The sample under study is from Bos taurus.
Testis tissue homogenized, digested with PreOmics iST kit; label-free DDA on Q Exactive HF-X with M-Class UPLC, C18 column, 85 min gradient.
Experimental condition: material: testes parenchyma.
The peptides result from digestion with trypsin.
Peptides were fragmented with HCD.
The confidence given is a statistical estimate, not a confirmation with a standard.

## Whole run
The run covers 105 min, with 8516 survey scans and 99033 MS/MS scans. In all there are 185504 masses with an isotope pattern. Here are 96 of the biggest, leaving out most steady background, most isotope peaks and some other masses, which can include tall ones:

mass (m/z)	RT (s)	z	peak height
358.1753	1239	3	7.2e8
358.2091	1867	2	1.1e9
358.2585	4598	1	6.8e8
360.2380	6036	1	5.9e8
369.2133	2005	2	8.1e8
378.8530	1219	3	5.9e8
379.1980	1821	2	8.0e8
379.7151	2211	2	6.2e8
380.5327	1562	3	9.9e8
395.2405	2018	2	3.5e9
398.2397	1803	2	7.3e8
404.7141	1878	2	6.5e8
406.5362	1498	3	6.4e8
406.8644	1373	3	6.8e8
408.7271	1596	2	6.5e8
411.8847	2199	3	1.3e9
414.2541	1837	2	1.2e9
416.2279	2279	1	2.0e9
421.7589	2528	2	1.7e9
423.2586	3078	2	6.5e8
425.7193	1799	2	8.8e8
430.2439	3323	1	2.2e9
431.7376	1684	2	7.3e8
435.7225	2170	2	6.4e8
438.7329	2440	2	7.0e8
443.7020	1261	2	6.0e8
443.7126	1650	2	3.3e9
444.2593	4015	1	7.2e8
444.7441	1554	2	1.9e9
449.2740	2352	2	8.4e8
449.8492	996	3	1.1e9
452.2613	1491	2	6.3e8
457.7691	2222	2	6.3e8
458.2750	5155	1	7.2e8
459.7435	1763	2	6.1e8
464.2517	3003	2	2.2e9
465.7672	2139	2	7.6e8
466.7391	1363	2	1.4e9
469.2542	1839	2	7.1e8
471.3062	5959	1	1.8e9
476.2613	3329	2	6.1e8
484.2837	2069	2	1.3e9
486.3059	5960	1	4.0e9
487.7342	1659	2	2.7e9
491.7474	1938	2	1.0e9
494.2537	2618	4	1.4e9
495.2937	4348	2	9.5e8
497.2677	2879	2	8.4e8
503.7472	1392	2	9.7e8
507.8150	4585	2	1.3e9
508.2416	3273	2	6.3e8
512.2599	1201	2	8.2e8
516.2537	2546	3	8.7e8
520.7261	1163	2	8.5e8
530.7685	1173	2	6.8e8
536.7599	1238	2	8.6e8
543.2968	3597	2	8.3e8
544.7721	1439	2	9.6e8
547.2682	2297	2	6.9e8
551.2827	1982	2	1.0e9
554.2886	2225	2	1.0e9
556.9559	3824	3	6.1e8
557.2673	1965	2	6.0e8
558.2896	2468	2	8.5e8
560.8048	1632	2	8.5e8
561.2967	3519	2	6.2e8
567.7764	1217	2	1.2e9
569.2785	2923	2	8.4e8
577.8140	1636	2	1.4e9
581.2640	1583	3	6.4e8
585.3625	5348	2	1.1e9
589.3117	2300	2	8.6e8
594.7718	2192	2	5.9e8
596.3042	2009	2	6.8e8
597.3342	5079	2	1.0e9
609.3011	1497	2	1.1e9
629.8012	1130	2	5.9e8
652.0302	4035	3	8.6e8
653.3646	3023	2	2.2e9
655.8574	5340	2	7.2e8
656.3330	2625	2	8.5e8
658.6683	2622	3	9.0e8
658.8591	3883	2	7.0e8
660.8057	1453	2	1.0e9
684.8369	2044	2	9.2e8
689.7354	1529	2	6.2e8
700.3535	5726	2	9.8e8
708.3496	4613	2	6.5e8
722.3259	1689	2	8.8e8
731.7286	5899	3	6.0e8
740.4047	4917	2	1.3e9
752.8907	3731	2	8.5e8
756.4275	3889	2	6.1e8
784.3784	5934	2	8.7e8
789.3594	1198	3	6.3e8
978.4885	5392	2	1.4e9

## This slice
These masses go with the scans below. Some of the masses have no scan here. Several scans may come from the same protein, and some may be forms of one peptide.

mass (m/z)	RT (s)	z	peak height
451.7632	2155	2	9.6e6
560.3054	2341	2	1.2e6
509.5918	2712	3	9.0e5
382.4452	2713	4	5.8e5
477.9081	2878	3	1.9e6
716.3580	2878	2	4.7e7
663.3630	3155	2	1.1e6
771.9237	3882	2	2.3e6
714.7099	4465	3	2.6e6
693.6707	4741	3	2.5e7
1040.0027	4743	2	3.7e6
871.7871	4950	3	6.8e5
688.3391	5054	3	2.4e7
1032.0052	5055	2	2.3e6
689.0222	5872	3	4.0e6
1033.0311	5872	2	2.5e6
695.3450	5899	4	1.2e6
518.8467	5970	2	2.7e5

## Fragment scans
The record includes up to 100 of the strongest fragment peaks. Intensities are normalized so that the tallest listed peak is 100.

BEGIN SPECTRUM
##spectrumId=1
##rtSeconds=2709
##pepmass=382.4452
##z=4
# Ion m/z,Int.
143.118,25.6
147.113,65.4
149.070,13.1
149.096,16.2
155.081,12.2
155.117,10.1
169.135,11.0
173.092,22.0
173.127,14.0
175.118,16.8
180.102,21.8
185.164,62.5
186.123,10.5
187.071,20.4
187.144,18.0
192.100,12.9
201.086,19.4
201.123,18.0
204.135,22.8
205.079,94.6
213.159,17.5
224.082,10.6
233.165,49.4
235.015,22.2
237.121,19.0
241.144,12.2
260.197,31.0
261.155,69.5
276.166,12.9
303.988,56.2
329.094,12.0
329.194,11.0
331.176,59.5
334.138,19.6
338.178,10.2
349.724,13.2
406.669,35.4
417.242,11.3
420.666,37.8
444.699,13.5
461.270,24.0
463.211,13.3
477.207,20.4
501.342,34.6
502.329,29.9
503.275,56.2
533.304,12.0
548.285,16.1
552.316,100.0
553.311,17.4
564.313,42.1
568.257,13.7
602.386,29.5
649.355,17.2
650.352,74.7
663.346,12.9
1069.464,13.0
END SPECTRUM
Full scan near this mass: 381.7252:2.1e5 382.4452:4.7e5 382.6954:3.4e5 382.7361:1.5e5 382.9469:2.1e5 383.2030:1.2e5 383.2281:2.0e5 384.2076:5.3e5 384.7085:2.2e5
Interpretation: FTHDDSHLISLGGK
ID confidence: 0.90
From: Echinoderm microtubule-associated protein-like 3 (EML3, F6RJ80)
Peak assignments:
- 147.11: y1
- 204.14: y2
- 261.16: y3
- 461.27: y5
- 420.67: b7^2
- 477.21: b8^2
- 186.12: y2-H2O
- 568.26: b10-H2O^2

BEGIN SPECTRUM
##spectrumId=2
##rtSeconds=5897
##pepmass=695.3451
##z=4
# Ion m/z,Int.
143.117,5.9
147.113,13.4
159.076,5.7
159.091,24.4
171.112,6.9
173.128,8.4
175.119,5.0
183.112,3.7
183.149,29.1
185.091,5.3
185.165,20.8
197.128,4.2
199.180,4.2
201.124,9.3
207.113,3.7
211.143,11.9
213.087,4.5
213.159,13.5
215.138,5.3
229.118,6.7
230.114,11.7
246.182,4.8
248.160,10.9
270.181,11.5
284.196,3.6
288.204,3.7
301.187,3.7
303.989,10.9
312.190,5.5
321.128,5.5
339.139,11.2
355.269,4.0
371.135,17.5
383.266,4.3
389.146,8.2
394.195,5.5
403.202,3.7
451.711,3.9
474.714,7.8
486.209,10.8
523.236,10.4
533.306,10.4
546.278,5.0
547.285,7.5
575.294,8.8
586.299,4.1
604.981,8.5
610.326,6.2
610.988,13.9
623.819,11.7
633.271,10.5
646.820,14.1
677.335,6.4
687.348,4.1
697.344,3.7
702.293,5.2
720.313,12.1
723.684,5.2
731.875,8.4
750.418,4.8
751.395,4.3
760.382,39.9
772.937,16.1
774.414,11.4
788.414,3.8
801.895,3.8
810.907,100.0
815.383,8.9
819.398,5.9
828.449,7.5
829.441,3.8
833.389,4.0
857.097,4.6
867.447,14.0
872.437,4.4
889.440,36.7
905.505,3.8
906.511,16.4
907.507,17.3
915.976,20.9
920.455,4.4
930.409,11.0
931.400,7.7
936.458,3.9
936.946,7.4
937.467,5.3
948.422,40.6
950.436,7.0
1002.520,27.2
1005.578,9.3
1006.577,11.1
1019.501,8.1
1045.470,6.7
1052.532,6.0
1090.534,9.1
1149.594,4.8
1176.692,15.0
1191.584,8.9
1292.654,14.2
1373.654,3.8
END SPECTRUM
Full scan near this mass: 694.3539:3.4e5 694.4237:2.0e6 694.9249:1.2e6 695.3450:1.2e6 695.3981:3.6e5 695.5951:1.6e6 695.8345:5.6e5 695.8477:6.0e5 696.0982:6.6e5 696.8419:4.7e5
Interpretation: SNHFFSLDPITGAVTTAEELDRETK
ID confidence: 0.99
From: Cadherin EGF LAG seven-pass G-type receptor 2 (CELSR2, G3MXZ5)
Peak assignments:
- 147.11: y1
- 248.16: y2
- 533.31: y4
- 1019.50: y8
- 1090.53: y9
- 1191.58: y10
- 646.82: y11^2
- 731.88: y13^2
- 760.38: y14^2
- 810.91: y15^2
- 867.45: y16^2
- 915.98: y17^2
- 610.99: y17^3
- 339.14: b3
- 486.21: b4
- 633.27: b5
- 720.31: b6
- 833.39: b7
- 948.42: b8
- 474.71: b8^2
- 1045.47: b9
- 523.24: b9^2
- 872.44: y7-H2O
- 687.35: y12-H2O^2
- 801.90: y15-H2O^2
- 321.13: b3-H2O
- 702.29: b6-H2O
- 815.38: b7-H2O
- 930.41: b8-H2O
- 931.40: b8-NH3
- 936.46: b18-NH3^2
- 143.12: int AV-CO
- 159.08: int TG
- 171.11: int AV
- 173.13: int SL-CO
- 183.11: int SL-H2O
- 183.15: int PI-CO
- 185.09: int DP-CO
- 197.13: int IT-H2O
- 201.12: int SL
- 211.14: int PI
- 213.09: int DP
- 215.14: int IT
- 229.12: int LD
- 230.11: int TGA
- 312.19: int PIT
Apparently also in the isolation window: DSWLDNIDWVK, charge 2, m/z 695.84; its peaks: y2 246.18, b3 389.15, y4 547.29, y6 774.41, y7 889.44, y8 1002.52

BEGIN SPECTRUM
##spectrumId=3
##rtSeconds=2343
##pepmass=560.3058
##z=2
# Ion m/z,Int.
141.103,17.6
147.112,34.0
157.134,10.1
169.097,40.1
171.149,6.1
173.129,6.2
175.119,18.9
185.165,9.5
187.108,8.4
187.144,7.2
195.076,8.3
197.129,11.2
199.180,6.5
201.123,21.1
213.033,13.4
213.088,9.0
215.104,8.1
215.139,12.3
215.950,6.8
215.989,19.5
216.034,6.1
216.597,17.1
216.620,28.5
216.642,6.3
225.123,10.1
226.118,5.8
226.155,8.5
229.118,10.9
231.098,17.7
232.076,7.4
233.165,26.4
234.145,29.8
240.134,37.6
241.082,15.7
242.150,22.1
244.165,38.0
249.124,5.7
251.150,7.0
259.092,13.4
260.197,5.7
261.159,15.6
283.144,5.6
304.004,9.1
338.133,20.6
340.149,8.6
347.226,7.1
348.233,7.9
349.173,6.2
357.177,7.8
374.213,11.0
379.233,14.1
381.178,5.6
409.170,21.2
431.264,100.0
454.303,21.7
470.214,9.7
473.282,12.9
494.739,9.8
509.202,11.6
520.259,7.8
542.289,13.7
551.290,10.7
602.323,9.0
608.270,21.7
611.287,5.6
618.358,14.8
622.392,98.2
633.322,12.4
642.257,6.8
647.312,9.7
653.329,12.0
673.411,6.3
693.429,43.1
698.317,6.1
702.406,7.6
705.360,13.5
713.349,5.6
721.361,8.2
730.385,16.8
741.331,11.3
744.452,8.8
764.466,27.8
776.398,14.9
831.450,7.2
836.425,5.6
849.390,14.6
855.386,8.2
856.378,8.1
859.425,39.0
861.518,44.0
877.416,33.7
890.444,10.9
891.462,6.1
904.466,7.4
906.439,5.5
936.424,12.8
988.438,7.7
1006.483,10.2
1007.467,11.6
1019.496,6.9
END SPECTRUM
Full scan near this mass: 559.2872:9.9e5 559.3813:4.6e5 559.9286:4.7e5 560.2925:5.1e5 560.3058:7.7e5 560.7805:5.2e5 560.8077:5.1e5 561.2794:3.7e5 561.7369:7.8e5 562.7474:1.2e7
Interpretation: EEPAAPAPLPK
ID confidence: 0.99
From: Hematopoietic lineage cell-specific protein (HCLS1, A0AAA9T1U4)
Peak assignments:
- 147.11: y1
- 244.17: y2
- 454.30: y4
- 622.39: y6
- 693.43: y7
- 764.47: y8
- 861.52: y9
- 431.26: y9^2
- 259.09: b2
- 226.16: y2-H2O
- 241.08: b2-H2O
- 338.13: b3-H2O
- 409.17: b4-H2O
- 231.10: a2
- 240.13: int PAA
- 379.23: int PAPL

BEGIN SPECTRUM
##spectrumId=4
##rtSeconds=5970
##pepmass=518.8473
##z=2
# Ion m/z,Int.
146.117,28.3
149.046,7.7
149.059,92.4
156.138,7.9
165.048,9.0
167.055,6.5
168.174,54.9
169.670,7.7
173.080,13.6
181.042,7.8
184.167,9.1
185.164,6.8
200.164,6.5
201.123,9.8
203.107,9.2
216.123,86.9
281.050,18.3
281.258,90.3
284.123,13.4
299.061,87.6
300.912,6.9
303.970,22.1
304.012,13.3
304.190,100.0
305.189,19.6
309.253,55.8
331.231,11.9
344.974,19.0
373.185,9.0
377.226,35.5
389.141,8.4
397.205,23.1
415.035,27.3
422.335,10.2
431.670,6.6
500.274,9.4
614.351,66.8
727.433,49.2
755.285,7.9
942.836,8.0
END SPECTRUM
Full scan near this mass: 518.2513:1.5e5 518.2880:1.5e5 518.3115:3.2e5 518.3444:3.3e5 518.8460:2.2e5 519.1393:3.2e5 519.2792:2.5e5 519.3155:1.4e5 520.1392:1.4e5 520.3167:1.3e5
Interpretation: unknown

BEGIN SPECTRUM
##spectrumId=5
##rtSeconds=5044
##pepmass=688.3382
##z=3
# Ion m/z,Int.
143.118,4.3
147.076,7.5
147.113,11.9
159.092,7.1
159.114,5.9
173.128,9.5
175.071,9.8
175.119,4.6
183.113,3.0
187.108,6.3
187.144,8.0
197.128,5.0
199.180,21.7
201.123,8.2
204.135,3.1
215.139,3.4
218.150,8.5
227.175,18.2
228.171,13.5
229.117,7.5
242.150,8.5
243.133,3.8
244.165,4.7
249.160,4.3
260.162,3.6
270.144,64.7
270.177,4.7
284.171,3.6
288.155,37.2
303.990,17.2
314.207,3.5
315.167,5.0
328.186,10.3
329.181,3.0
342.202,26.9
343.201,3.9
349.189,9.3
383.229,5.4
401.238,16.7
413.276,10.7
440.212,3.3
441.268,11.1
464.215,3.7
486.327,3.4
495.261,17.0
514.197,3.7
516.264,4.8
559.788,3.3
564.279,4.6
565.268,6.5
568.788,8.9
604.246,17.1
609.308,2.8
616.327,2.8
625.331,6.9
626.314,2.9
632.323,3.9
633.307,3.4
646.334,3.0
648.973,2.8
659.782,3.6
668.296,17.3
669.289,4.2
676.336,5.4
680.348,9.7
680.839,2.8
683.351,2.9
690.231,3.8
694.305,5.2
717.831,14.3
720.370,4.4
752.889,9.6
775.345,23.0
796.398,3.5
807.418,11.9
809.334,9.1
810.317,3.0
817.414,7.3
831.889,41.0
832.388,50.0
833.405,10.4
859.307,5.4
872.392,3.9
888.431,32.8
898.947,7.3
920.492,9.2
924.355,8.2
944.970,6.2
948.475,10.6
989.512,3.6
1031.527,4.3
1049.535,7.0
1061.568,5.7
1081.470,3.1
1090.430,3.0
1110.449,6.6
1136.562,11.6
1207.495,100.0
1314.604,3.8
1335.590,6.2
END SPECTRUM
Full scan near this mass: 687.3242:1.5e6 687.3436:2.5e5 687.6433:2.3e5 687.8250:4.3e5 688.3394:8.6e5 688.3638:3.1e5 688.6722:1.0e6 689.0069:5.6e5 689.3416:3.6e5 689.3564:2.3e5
Interpretation: SSILLDVKPWDDETDMAK
ID confidence: 0.99
From: Elongation factor 1-beta (EEF1B, Q5E983)
Peak assignments:
- 147.11: y1
- 218.15: y2
- 349.19: y3
- 464.22: y4
- 565.27: y5
- 694.31: y6
- 809.33: y7
- 924.36: y8
- 1110.45: y9
- 1207.50: y10
- 604.25: y10^2
- 1335.59: y11
- 668.30: y11^2
- 717.83: y12^2
- 775.35: y13^2
- 831.89: y14^2
- 888.43: y15^2
- 944.97: y16^2
- 175.07: b2
- 288.16: b3
- 401.24: b4
- 201.12: y2-NH3
- 659.78: y11-NH3^2
- 270.14: b3-H2O
- 383.23: b4-H2O
- 147.08: a2
- 260.16: a3
- 199.18: int IL-CO
- 227.18: int IL
- 228.17: int VK
- 229.12: int LD
- 314.21: int SIL
- 328.19: int LDV
- 342.20: int LLD
- 441.27: int LLDV
- 159.09: imm W
- 832.39: y14^2+i

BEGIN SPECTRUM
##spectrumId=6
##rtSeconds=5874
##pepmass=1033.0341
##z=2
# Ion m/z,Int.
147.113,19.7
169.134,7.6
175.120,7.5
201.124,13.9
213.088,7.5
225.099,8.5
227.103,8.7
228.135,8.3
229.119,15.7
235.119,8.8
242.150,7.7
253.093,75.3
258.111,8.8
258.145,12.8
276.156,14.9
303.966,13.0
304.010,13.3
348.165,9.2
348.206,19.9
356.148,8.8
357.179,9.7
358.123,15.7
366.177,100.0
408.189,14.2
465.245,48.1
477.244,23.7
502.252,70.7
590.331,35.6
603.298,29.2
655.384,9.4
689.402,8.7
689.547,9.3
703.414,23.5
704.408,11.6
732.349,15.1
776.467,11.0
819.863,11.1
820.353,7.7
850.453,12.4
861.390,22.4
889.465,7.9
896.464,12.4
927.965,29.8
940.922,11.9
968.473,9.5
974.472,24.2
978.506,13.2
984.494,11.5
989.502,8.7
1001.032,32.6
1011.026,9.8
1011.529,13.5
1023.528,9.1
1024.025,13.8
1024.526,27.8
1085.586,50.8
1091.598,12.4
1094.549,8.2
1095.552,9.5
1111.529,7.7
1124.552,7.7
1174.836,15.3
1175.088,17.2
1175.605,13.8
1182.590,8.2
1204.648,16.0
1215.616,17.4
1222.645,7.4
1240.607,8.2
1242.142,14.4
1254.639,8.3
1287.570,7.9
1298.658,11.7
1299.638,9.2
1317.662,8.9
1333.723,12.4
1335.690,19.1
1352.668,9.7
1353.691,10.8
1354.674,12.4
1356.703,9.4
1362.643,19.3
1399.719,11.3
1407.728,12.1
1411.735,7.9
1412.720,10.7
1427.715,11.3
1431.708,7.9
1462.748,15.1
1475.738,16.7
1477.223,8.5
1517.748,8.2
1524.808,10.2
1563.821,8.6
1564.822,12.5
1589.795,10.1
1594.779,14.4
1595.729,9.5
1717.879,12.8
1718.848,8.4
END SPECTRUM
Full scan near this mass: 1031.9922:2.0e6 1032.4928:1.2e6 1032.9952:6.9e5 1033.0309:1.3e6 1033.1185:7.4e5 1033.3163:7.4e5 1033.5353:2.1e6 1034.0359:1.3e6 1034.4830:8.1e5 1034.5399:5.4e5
Interpretation: PLHELIM[Oxidation]QLLEETPEEK
ID confidence: 0.99
From: Platelet-activating factor acetylhydrolase IB subunit alpha2 (PAFAH1B2P68402, P68401)
Peak assignments:
- 147.11: y1
- 276.16: y2
- 502.25: y4
- 603.30: y5
- 732.35: y6
- 861.39: y7
- 974.47: y8
- 1215.62: y10
- 1362.64: y11
- 1475.74: y12
- 1717.88: y14
- 927.97: y15^2
- 984.49: y16^2
- 348.21: b3
- 477.24: b4
- 590.33: b5
- 703.41: b6
- 850.45: b7
- 978.51: b8
- 1091.60: b9
- 1333.72: b11
- 1462.75: b12
- 1563.82: b13
- 258.15: y2-H2O
- 1298.66: y11-CH4SO
- 1411.74: y12-CH4SO
- 1001.03: precursor-CH4SO^2
- 1024.03: precursor-H2O^2
- 1024.53: precursor-NH3^2
- 356.15: int PEE
- 1564.82: b13+i

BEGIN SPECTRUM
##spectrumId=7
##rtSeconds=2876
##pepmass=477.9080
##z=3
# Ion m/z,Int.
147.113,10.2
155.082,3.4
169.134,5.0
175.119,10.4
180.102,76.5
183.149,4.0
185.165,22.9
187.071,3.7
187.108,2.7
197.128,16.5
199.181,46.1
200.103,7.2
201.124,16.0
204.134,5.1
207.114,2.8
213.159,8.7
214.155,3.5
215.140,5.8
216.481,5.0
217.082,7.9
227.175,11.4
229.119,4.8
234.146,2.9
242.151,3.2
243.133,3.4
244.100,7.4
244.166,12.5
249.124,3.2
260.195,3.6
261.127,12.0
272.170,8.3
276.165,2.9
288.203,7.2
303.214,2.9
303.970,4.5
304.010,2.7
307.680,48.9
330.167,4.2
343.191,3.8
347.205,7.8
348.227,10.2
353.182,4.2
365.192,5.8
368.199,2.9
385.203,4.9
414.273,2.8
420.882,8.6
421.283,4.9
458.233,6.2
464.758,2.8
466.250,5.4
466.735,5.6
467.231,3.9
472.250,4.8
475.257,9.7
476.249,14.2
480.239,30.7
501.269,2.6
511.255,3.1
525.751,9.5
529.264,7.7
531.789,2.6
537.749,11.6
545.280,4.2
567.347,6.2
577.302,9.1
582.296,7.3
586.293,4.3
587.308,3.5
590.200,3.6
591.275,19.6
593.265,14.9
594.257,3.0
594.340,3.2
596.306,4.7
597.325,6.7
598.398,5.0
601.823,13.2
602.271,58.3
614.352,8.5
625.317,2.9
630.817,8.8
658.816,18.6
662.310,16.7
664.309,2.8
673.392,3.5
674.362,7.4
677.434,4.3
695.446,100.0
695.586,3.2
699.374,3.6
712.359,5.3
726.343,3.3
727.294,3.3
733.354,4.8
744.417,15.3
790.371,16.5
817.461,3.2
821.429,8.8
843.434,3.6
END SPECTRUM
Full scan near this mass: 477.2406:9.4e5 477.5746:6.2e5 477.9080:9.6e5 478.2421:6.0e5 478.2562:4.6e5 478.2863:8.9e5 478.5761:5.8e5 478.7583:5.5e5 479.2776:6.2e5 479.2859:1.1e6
Interpretation: AQSELLGAADEATR
ID confidence: 0.90
From: ATP synthase F(1) complex subunit delta, mitochondrial (ATP5F1D, P05630)
Peak assignments:
- 175.12: y1
- 276.17: y2
- 347.21: y3
- 476.25: y4
- 591.28: y5
- 662.31: y6
- 733.35: y7
- 790.37: y8
- 200.10: b2
- 529.26: b5
- 699.37: b7
- 458.23: y4-H2O
- 511.26: b5-H2O
- 625.32: b6-NH3
- 501.27: a5

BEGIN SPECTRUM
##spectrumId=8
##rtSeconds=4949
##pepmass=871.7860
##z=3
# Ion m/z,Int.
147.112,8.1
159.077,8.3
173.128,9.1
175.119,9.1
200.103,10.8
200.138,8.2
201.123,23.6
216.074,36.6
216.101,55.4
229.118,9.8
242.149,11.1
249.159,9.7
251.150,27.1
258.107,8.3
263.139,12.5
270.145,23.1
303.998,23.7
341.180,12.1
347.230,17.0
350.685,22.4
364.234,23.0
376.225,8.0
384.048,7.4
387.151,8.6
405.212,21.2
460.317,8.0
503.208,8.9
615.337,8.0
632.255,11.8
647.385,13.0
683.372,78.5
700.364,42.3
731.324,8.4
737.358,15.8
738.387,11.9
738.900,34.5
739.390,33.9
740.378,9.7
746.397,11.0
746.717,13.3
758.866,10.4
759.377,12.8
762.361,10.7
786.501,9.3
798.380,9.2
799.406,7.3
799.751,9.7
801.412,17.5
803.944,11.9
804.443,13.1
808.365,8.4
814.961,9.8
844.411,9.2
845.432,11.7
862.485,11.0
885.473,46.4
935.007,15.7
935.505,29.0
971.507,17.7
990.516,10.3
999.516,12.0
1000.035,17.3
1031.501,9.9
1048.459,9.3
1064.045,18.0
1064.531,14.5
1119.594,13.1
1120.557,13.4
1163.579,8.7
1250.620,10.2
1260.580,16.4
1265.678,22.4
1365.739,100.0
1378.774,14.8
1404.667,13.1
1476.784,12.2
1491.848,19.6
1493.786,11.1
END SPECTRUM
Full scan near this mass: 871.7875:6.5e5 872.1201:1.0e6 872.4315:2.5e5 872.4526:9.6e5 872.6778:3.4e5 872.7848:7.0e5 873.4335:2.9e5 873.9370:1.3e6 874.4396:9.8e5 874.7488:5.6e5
Interpretation: ISSAQEEVYLQPSEEHINVLSLK
ID confidence: 0.99
From: Laminin subunit alpha-2 (LAMA2, F1MMT2)
Peak assignments:
- 147.11: y1
- 347.23: y3
- 460.32: y4
- 786.50: y7
- 1365.74: y12
- 683.37: y12^2
- 1493.79: y13
- 803.94: y14^2
- 885.47: y15^2
- 935.01: y16^2
- 999.52: y17^2
- 1064.05: y18^2
- 1163.58: y20^2
- 1250.62: y22^2
- 201.12: b2
- 844.41: b8
- 1120.56: b10
- 1476.78: y13-NH3
- 738.39: y13-H2O^2
- 738.90: y13-NH3^2
- 990.52: y17-H2O^2
- 270.15: b3-H2O
- 341.18: b4-H2O
- 173.13: a2
- 376.23: int VYL
- 387.15: int QEE
- 405.21: int YLQ
- 804.44: y14^2+i
- 935.51: y16^2+i

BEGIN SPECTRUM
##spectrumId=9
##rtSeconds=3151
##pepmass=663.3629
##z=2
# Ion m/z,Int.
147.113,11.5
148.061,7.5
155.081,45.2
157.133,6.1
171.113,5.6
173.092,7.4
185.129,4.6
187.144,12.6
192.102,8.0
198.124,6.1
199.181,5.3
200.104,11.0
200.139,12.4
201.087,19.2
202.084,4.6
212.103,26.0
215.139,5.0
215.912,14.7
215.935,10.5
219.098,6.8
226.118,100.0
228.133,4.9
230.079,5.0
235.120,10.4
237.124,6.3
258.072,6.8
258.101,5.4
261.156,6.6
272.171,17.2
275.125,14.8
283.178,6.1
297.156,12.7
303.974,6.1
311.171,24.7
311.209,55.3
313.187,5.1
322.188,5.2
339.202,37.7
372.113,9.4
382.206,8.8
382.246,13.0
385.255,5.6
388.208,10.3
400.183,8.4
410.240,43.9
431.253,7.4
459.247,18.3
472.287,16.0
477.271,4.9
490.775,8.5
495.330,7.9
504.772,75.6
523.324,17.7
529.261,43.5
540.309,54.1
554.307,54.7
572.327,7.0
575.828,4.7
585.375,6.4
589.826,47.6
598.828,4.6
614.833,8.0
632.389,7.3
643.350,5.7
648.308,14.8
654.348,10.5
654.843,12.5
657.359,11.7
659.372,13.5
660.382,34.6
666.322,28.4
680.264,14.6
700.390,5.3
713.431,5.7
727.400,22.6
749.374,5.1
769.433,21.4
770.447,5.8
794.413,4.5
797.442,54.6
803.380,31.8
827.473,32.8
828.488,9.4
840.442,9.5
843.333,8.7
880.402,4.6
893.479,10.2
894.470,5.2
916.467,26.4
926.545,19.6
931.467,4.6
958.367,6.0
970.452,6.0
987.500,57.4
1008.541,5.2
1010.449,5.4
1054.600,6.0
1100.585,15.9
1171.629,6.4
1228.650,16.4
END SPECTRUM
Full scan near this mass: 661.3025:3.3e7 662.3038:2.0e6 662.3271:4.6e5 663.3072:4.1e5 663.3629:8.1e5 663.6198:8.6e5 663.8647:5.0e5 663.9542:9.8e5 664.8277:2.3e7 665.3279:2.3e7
Interpretation: AEAQVNQISLPR
ID confidence: 0.90
From: COMM domain-containing protein 9 (COMMD9, Q2TBN5)
Peak assignments:
- 272.17: y2
- 385.26: y3
- 472.29: y4
- 585.38: y5
- 713.43: y6
- 827.47: y7
- 926.55: y8
- 1054.60: y9
- 201.09: b2
- 400.18: b4
- 173.09: a2
- 654.84: precursor-NH3^2

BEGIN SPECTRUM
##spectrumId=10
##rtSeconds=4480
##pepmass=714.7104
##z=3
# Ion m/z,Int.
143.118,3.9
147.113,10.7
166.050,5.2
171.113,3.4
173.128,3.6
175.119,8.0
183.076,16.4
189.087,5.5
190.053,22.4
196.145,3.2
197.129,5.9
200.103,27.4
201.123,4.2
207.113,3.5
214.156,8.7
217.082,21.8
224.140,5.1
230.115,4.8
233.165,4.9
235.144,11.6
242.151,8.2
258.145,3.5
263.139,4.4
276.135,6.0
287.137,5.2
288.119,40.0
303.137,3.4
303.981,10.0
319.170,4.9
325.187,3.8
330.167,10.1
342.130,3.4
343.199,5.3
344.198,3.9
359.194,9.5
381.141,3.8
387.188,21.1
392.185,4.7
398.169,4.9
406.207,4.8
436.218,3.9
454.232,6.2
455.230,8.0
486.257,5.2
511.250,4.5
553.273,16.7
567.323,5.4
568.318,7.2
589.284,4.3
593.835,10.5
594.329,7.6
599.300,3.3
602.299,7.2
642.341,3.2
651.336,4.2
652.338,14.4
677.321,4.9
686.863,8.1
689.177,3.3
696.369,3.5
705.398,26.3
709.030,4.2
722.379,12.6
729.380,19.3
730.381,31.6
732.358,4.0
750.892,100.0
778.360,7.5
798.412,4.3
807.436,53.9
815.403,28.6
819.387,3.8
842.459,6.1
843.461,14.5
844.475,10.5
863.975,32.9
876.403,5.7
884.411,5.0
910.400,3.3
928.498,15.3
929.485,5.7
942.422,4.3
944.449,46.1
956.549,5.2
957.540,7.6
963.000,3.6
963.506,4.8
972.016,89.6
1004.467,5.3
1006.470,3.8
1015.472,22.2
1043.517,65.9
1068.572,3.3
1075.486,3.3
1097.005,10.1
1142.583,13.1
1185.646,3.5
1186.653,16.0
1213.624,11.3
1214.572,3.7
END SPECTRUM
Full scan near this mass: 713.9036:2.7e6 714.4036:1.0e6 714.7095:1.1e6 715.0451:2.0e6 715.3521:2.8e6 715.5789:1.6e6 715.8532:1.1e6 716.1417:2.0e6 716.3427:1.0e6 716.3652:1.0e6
Relative to scan 7, this peptide measures about 710.41 Da heavier. Recurring here: that scan's b2 and y1. Shifted by that mass: that scan's y4 to 1186.65 (y10 here).
Interpretation: AQSELLGAADEATRAEIQIR
ID confidence: 0.99
From: ATP synthase F(1) complex subunit delta, mitochondrial (ATP5F1D, P05630)
Peak assignments:
- 175.12: y1
- 1186.65: y10
- 593.84: y10^2
- 651.34: y11^2
- 686.86: y12^2
- 722.38: y13^2
- 750.89: y14^2
- 807.44: y15^2
- 863.98: y16^2
- 928.50: y17^2
- 972.02: y18^2
- 200.10: b2
- 287.14: b3
- 642.34: b6
- 963.00: y18-H2O^2
- 963.51: y18-NH3^2
- 183.08: b2-NH3
- 398.17: b4-H2O
- 511.25: b5-H2O
- 709.03: precursor-NH3^3
- 242.15: int LGA
- 330.17: int SEL
Apparently also in the isolation window: SEAVVEYVFSGSR, charge 2, m/z 715.35; its peaks: b2 217.08, b3 288.12, y3 319.17, b4 387.19, y4 406.21, b5 486.26, y5 553.27, y6 652.34, b7 778.36, y7 815.40, y8 944.45, y9 1043.52, y10 1142.58, y11 1213.62

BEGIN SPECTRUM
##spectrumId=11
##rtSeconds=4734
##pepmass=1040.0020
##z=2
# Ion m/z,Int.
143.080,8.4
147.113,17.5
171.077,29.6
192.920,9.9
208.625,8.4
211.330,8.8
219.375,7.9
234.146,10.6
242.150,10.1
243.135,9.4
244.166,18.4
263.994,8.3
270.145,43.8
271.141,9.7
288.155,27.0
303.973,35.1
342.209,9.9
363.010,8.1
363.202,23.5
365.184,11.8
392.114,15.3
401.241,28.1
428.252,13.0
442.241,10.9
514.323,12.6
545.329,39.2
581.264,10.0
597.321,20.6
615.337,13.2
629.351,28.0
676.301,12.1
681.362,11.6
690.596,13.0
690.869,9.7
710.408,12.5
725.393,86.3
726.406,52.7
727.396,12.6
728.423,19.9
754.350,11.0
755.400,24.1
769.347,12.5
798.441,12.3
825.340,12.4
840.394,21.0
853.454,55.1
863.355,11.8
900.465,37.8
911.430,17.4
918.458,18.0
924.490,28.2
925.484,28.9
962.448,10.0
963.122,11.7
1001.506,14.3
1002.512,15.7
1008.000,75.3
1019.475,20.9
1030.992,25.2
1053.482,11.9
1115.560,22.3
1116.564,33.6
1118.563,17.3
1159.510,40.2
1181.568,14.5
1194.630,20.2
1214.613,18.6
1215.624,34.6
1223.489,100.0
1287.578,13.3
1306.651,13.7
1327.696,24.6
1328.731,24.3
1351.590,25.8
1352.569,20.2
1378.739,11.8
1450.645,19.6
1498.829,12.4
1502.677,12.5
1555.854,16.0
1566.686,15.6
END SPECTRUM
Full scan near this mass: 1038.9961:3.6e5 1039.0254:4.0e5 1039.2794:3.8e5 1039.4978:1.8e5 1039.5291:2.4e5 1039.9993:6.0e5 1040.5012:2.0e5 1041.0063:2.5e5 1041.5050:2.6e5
Relative to scan 5, this peptide measures about 16.00 Da heavier. The peaks in common include that scan's b3, b4 and y1. Shifted by that mass: scan 5's y3 to 365.18, y5 to 581.26, y7 to 825.34, y10 to 1223.49, y11 to 1351.59.
Interpretation: SSILLDVKPWDDETDM[Oxidation]AK
ID confidence: 0.99
From: Elongation factor 1-beta (EEF1B, Q5E983)
Peak assignments:
- 147.11: y1
- 365.18: y3
- 581.26: y5
- 825.34: y7
- 1223.49: y10
- 1351.59: y11
- 676.30: y11^2
- 1450.65: y12
- 288.16: b3
- 401.24: b4
- 514.32: b5
- 629.35: b6
- 728.42: b7
- 270.15: b3-H2O
- 710.41: b7-H2O
- 1008.00: precursor-CH4SO^2
- 1030.99: precursor-H2O^2

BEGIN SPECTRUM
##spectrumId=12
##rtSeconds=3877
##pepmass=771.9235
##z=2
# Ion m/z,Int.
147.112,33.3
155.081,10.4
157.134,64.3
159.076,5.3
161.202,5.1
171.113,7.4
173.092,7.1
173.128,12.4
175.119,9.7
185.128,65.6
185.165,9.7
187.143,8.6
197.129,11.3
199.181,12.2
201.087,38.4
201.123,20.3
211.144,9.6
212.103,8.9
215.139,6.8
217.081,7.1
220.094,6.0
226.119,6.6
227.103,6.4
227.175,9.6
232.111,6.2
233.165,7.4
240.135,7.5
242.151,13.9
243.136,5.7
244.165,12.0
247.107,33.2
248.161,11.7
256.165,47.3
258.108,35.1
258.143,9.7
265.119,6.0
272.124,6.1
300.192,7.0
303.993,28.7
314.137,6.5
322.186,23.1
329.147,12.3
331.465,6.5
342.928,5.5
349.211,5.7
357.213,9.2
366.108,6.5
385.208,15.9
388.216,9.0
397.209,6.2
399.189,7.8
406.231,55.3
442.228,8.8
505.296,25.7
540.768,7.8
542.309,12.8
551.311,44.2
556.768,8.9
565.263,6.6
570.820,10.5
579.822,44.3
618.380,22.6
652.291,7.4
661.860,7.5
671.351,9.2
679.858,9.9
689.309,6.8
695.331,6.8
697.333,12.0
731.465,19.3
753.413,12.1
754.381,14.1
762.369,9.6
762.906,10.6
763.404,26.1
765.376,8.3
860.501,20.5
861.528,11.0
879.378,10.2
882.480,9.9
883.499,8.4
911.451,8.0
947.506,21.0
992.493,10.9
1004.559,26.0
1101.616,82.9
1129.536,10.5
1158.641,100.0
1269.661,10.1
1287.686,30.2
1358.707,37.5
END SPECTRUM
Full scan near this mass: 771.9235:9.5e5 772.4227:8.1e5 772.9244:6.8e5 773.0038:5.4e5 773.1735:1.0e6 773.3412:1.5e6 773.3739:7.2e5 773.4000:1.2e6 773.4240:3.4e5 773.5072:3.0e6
Interpretation: AIAEGPGSELLVGTTK
ID confidence: 0.99
From: Echinoderm microtubule-associated protein-like 3 (EML3, F6RJ80)
Peak assignments:
- 147.11: y1
- 248.16: y2
- 349.21: y3
- 406.23: y4
- 505.30: y5
- 618.38: y6
- 731.47: y7
- 860.50: y8
- 1004.56: y10
- 1101.62: y11
- 551.31: y11^2
- 1158.64: y12
- 579.82: y12^2
- 1287.69: y13
- 1358.71: y14
- 679.86: y14^2
- 185.13: b2
- 256.17: b3
- 385.21: b4
- 442.23: b5
- 388.22: y4-H2O
- 542.31: y11-H2O^2
- 570.82: y12-H2O^2
- 1269.66: y13-H2O
- 671.35: y14-NH3^2
- 157.13: a2
- 357.21: a4
- 762.91: precursor-H2O^2
- 763.40: precursor-NH3^2
- 155.08: int GP
- 159.08: int GT
- 173.09: int AE-CO
- 199.18: int LL-CO
- 201.09: int AE
- 212.10: int GPG
- 217.08: int SE
- 227.18: int LL
- 240.14: int VGT-H2O
- 258.11: int AEG
- 258.14: int VGT

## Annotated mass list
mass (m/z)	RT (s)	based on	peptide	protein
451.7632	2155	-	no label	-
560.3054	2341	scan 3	EEPAAPAPLPK	HCLS1
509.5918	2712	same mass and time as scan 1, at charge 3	FTHDDSHLISLGGK	EML3
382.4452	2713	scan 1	FTHDDSHLISLGGK	EML3
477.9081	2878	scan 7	AQSELLGAADEATR	ATP5F1D
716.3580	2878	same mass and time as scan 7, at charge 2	AQSELLGAADEATR	ATP5F1D
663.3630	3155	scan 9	AEAQVNQISLPR	COMMD9
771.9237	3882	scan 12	AIAEGPGSELLVGTTK	EML3
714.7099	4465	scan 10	AQSELLGAADEATRAEIQIR	ATP5F1D
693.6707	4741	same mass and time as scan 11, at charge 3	SSILLDVKPWDDETDM[Oxidation]AK	EEF1B
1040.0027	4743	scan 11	SSILLDVKPWDDETDM[Oxidation]AK	EEF1B
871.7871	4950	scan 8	ISSAQEEVYLQPSEEHINVLSLK	LAMA2
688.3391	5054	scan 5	SSILLDVKPWDDETDMAK	EEF1B
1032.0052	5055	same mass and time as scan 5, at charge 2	SSILLDVKPWDDETDMAK	EEF1B
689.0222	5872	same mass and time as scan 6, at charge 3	PLHELIM[Oxidation]QLLEETPEEK	PAFAH1B2P68402
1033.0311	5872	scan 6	PLHELIM[Oxidation]QLLEETPEEK	PAFAH1B2P68402
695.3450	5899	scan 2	SNHFFSLDPITGAVTTAEELDRETK	CELSR2
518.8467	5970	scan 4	no label	-

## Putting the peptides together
- Scans 1 and 12: 2 peptides of Echinoderm microtubule-associated protein-like 3 (EML3, F6RJ80). These scans cover residues 583-598 and 868-881 of its 917 residues.
- Scans 7 and 10: 2 peptides of ATP synthase F(1) complex subunit delta, mitochondrial (ATP5F1D, P05630). These scans cover residues 137-156 of its 168 residues.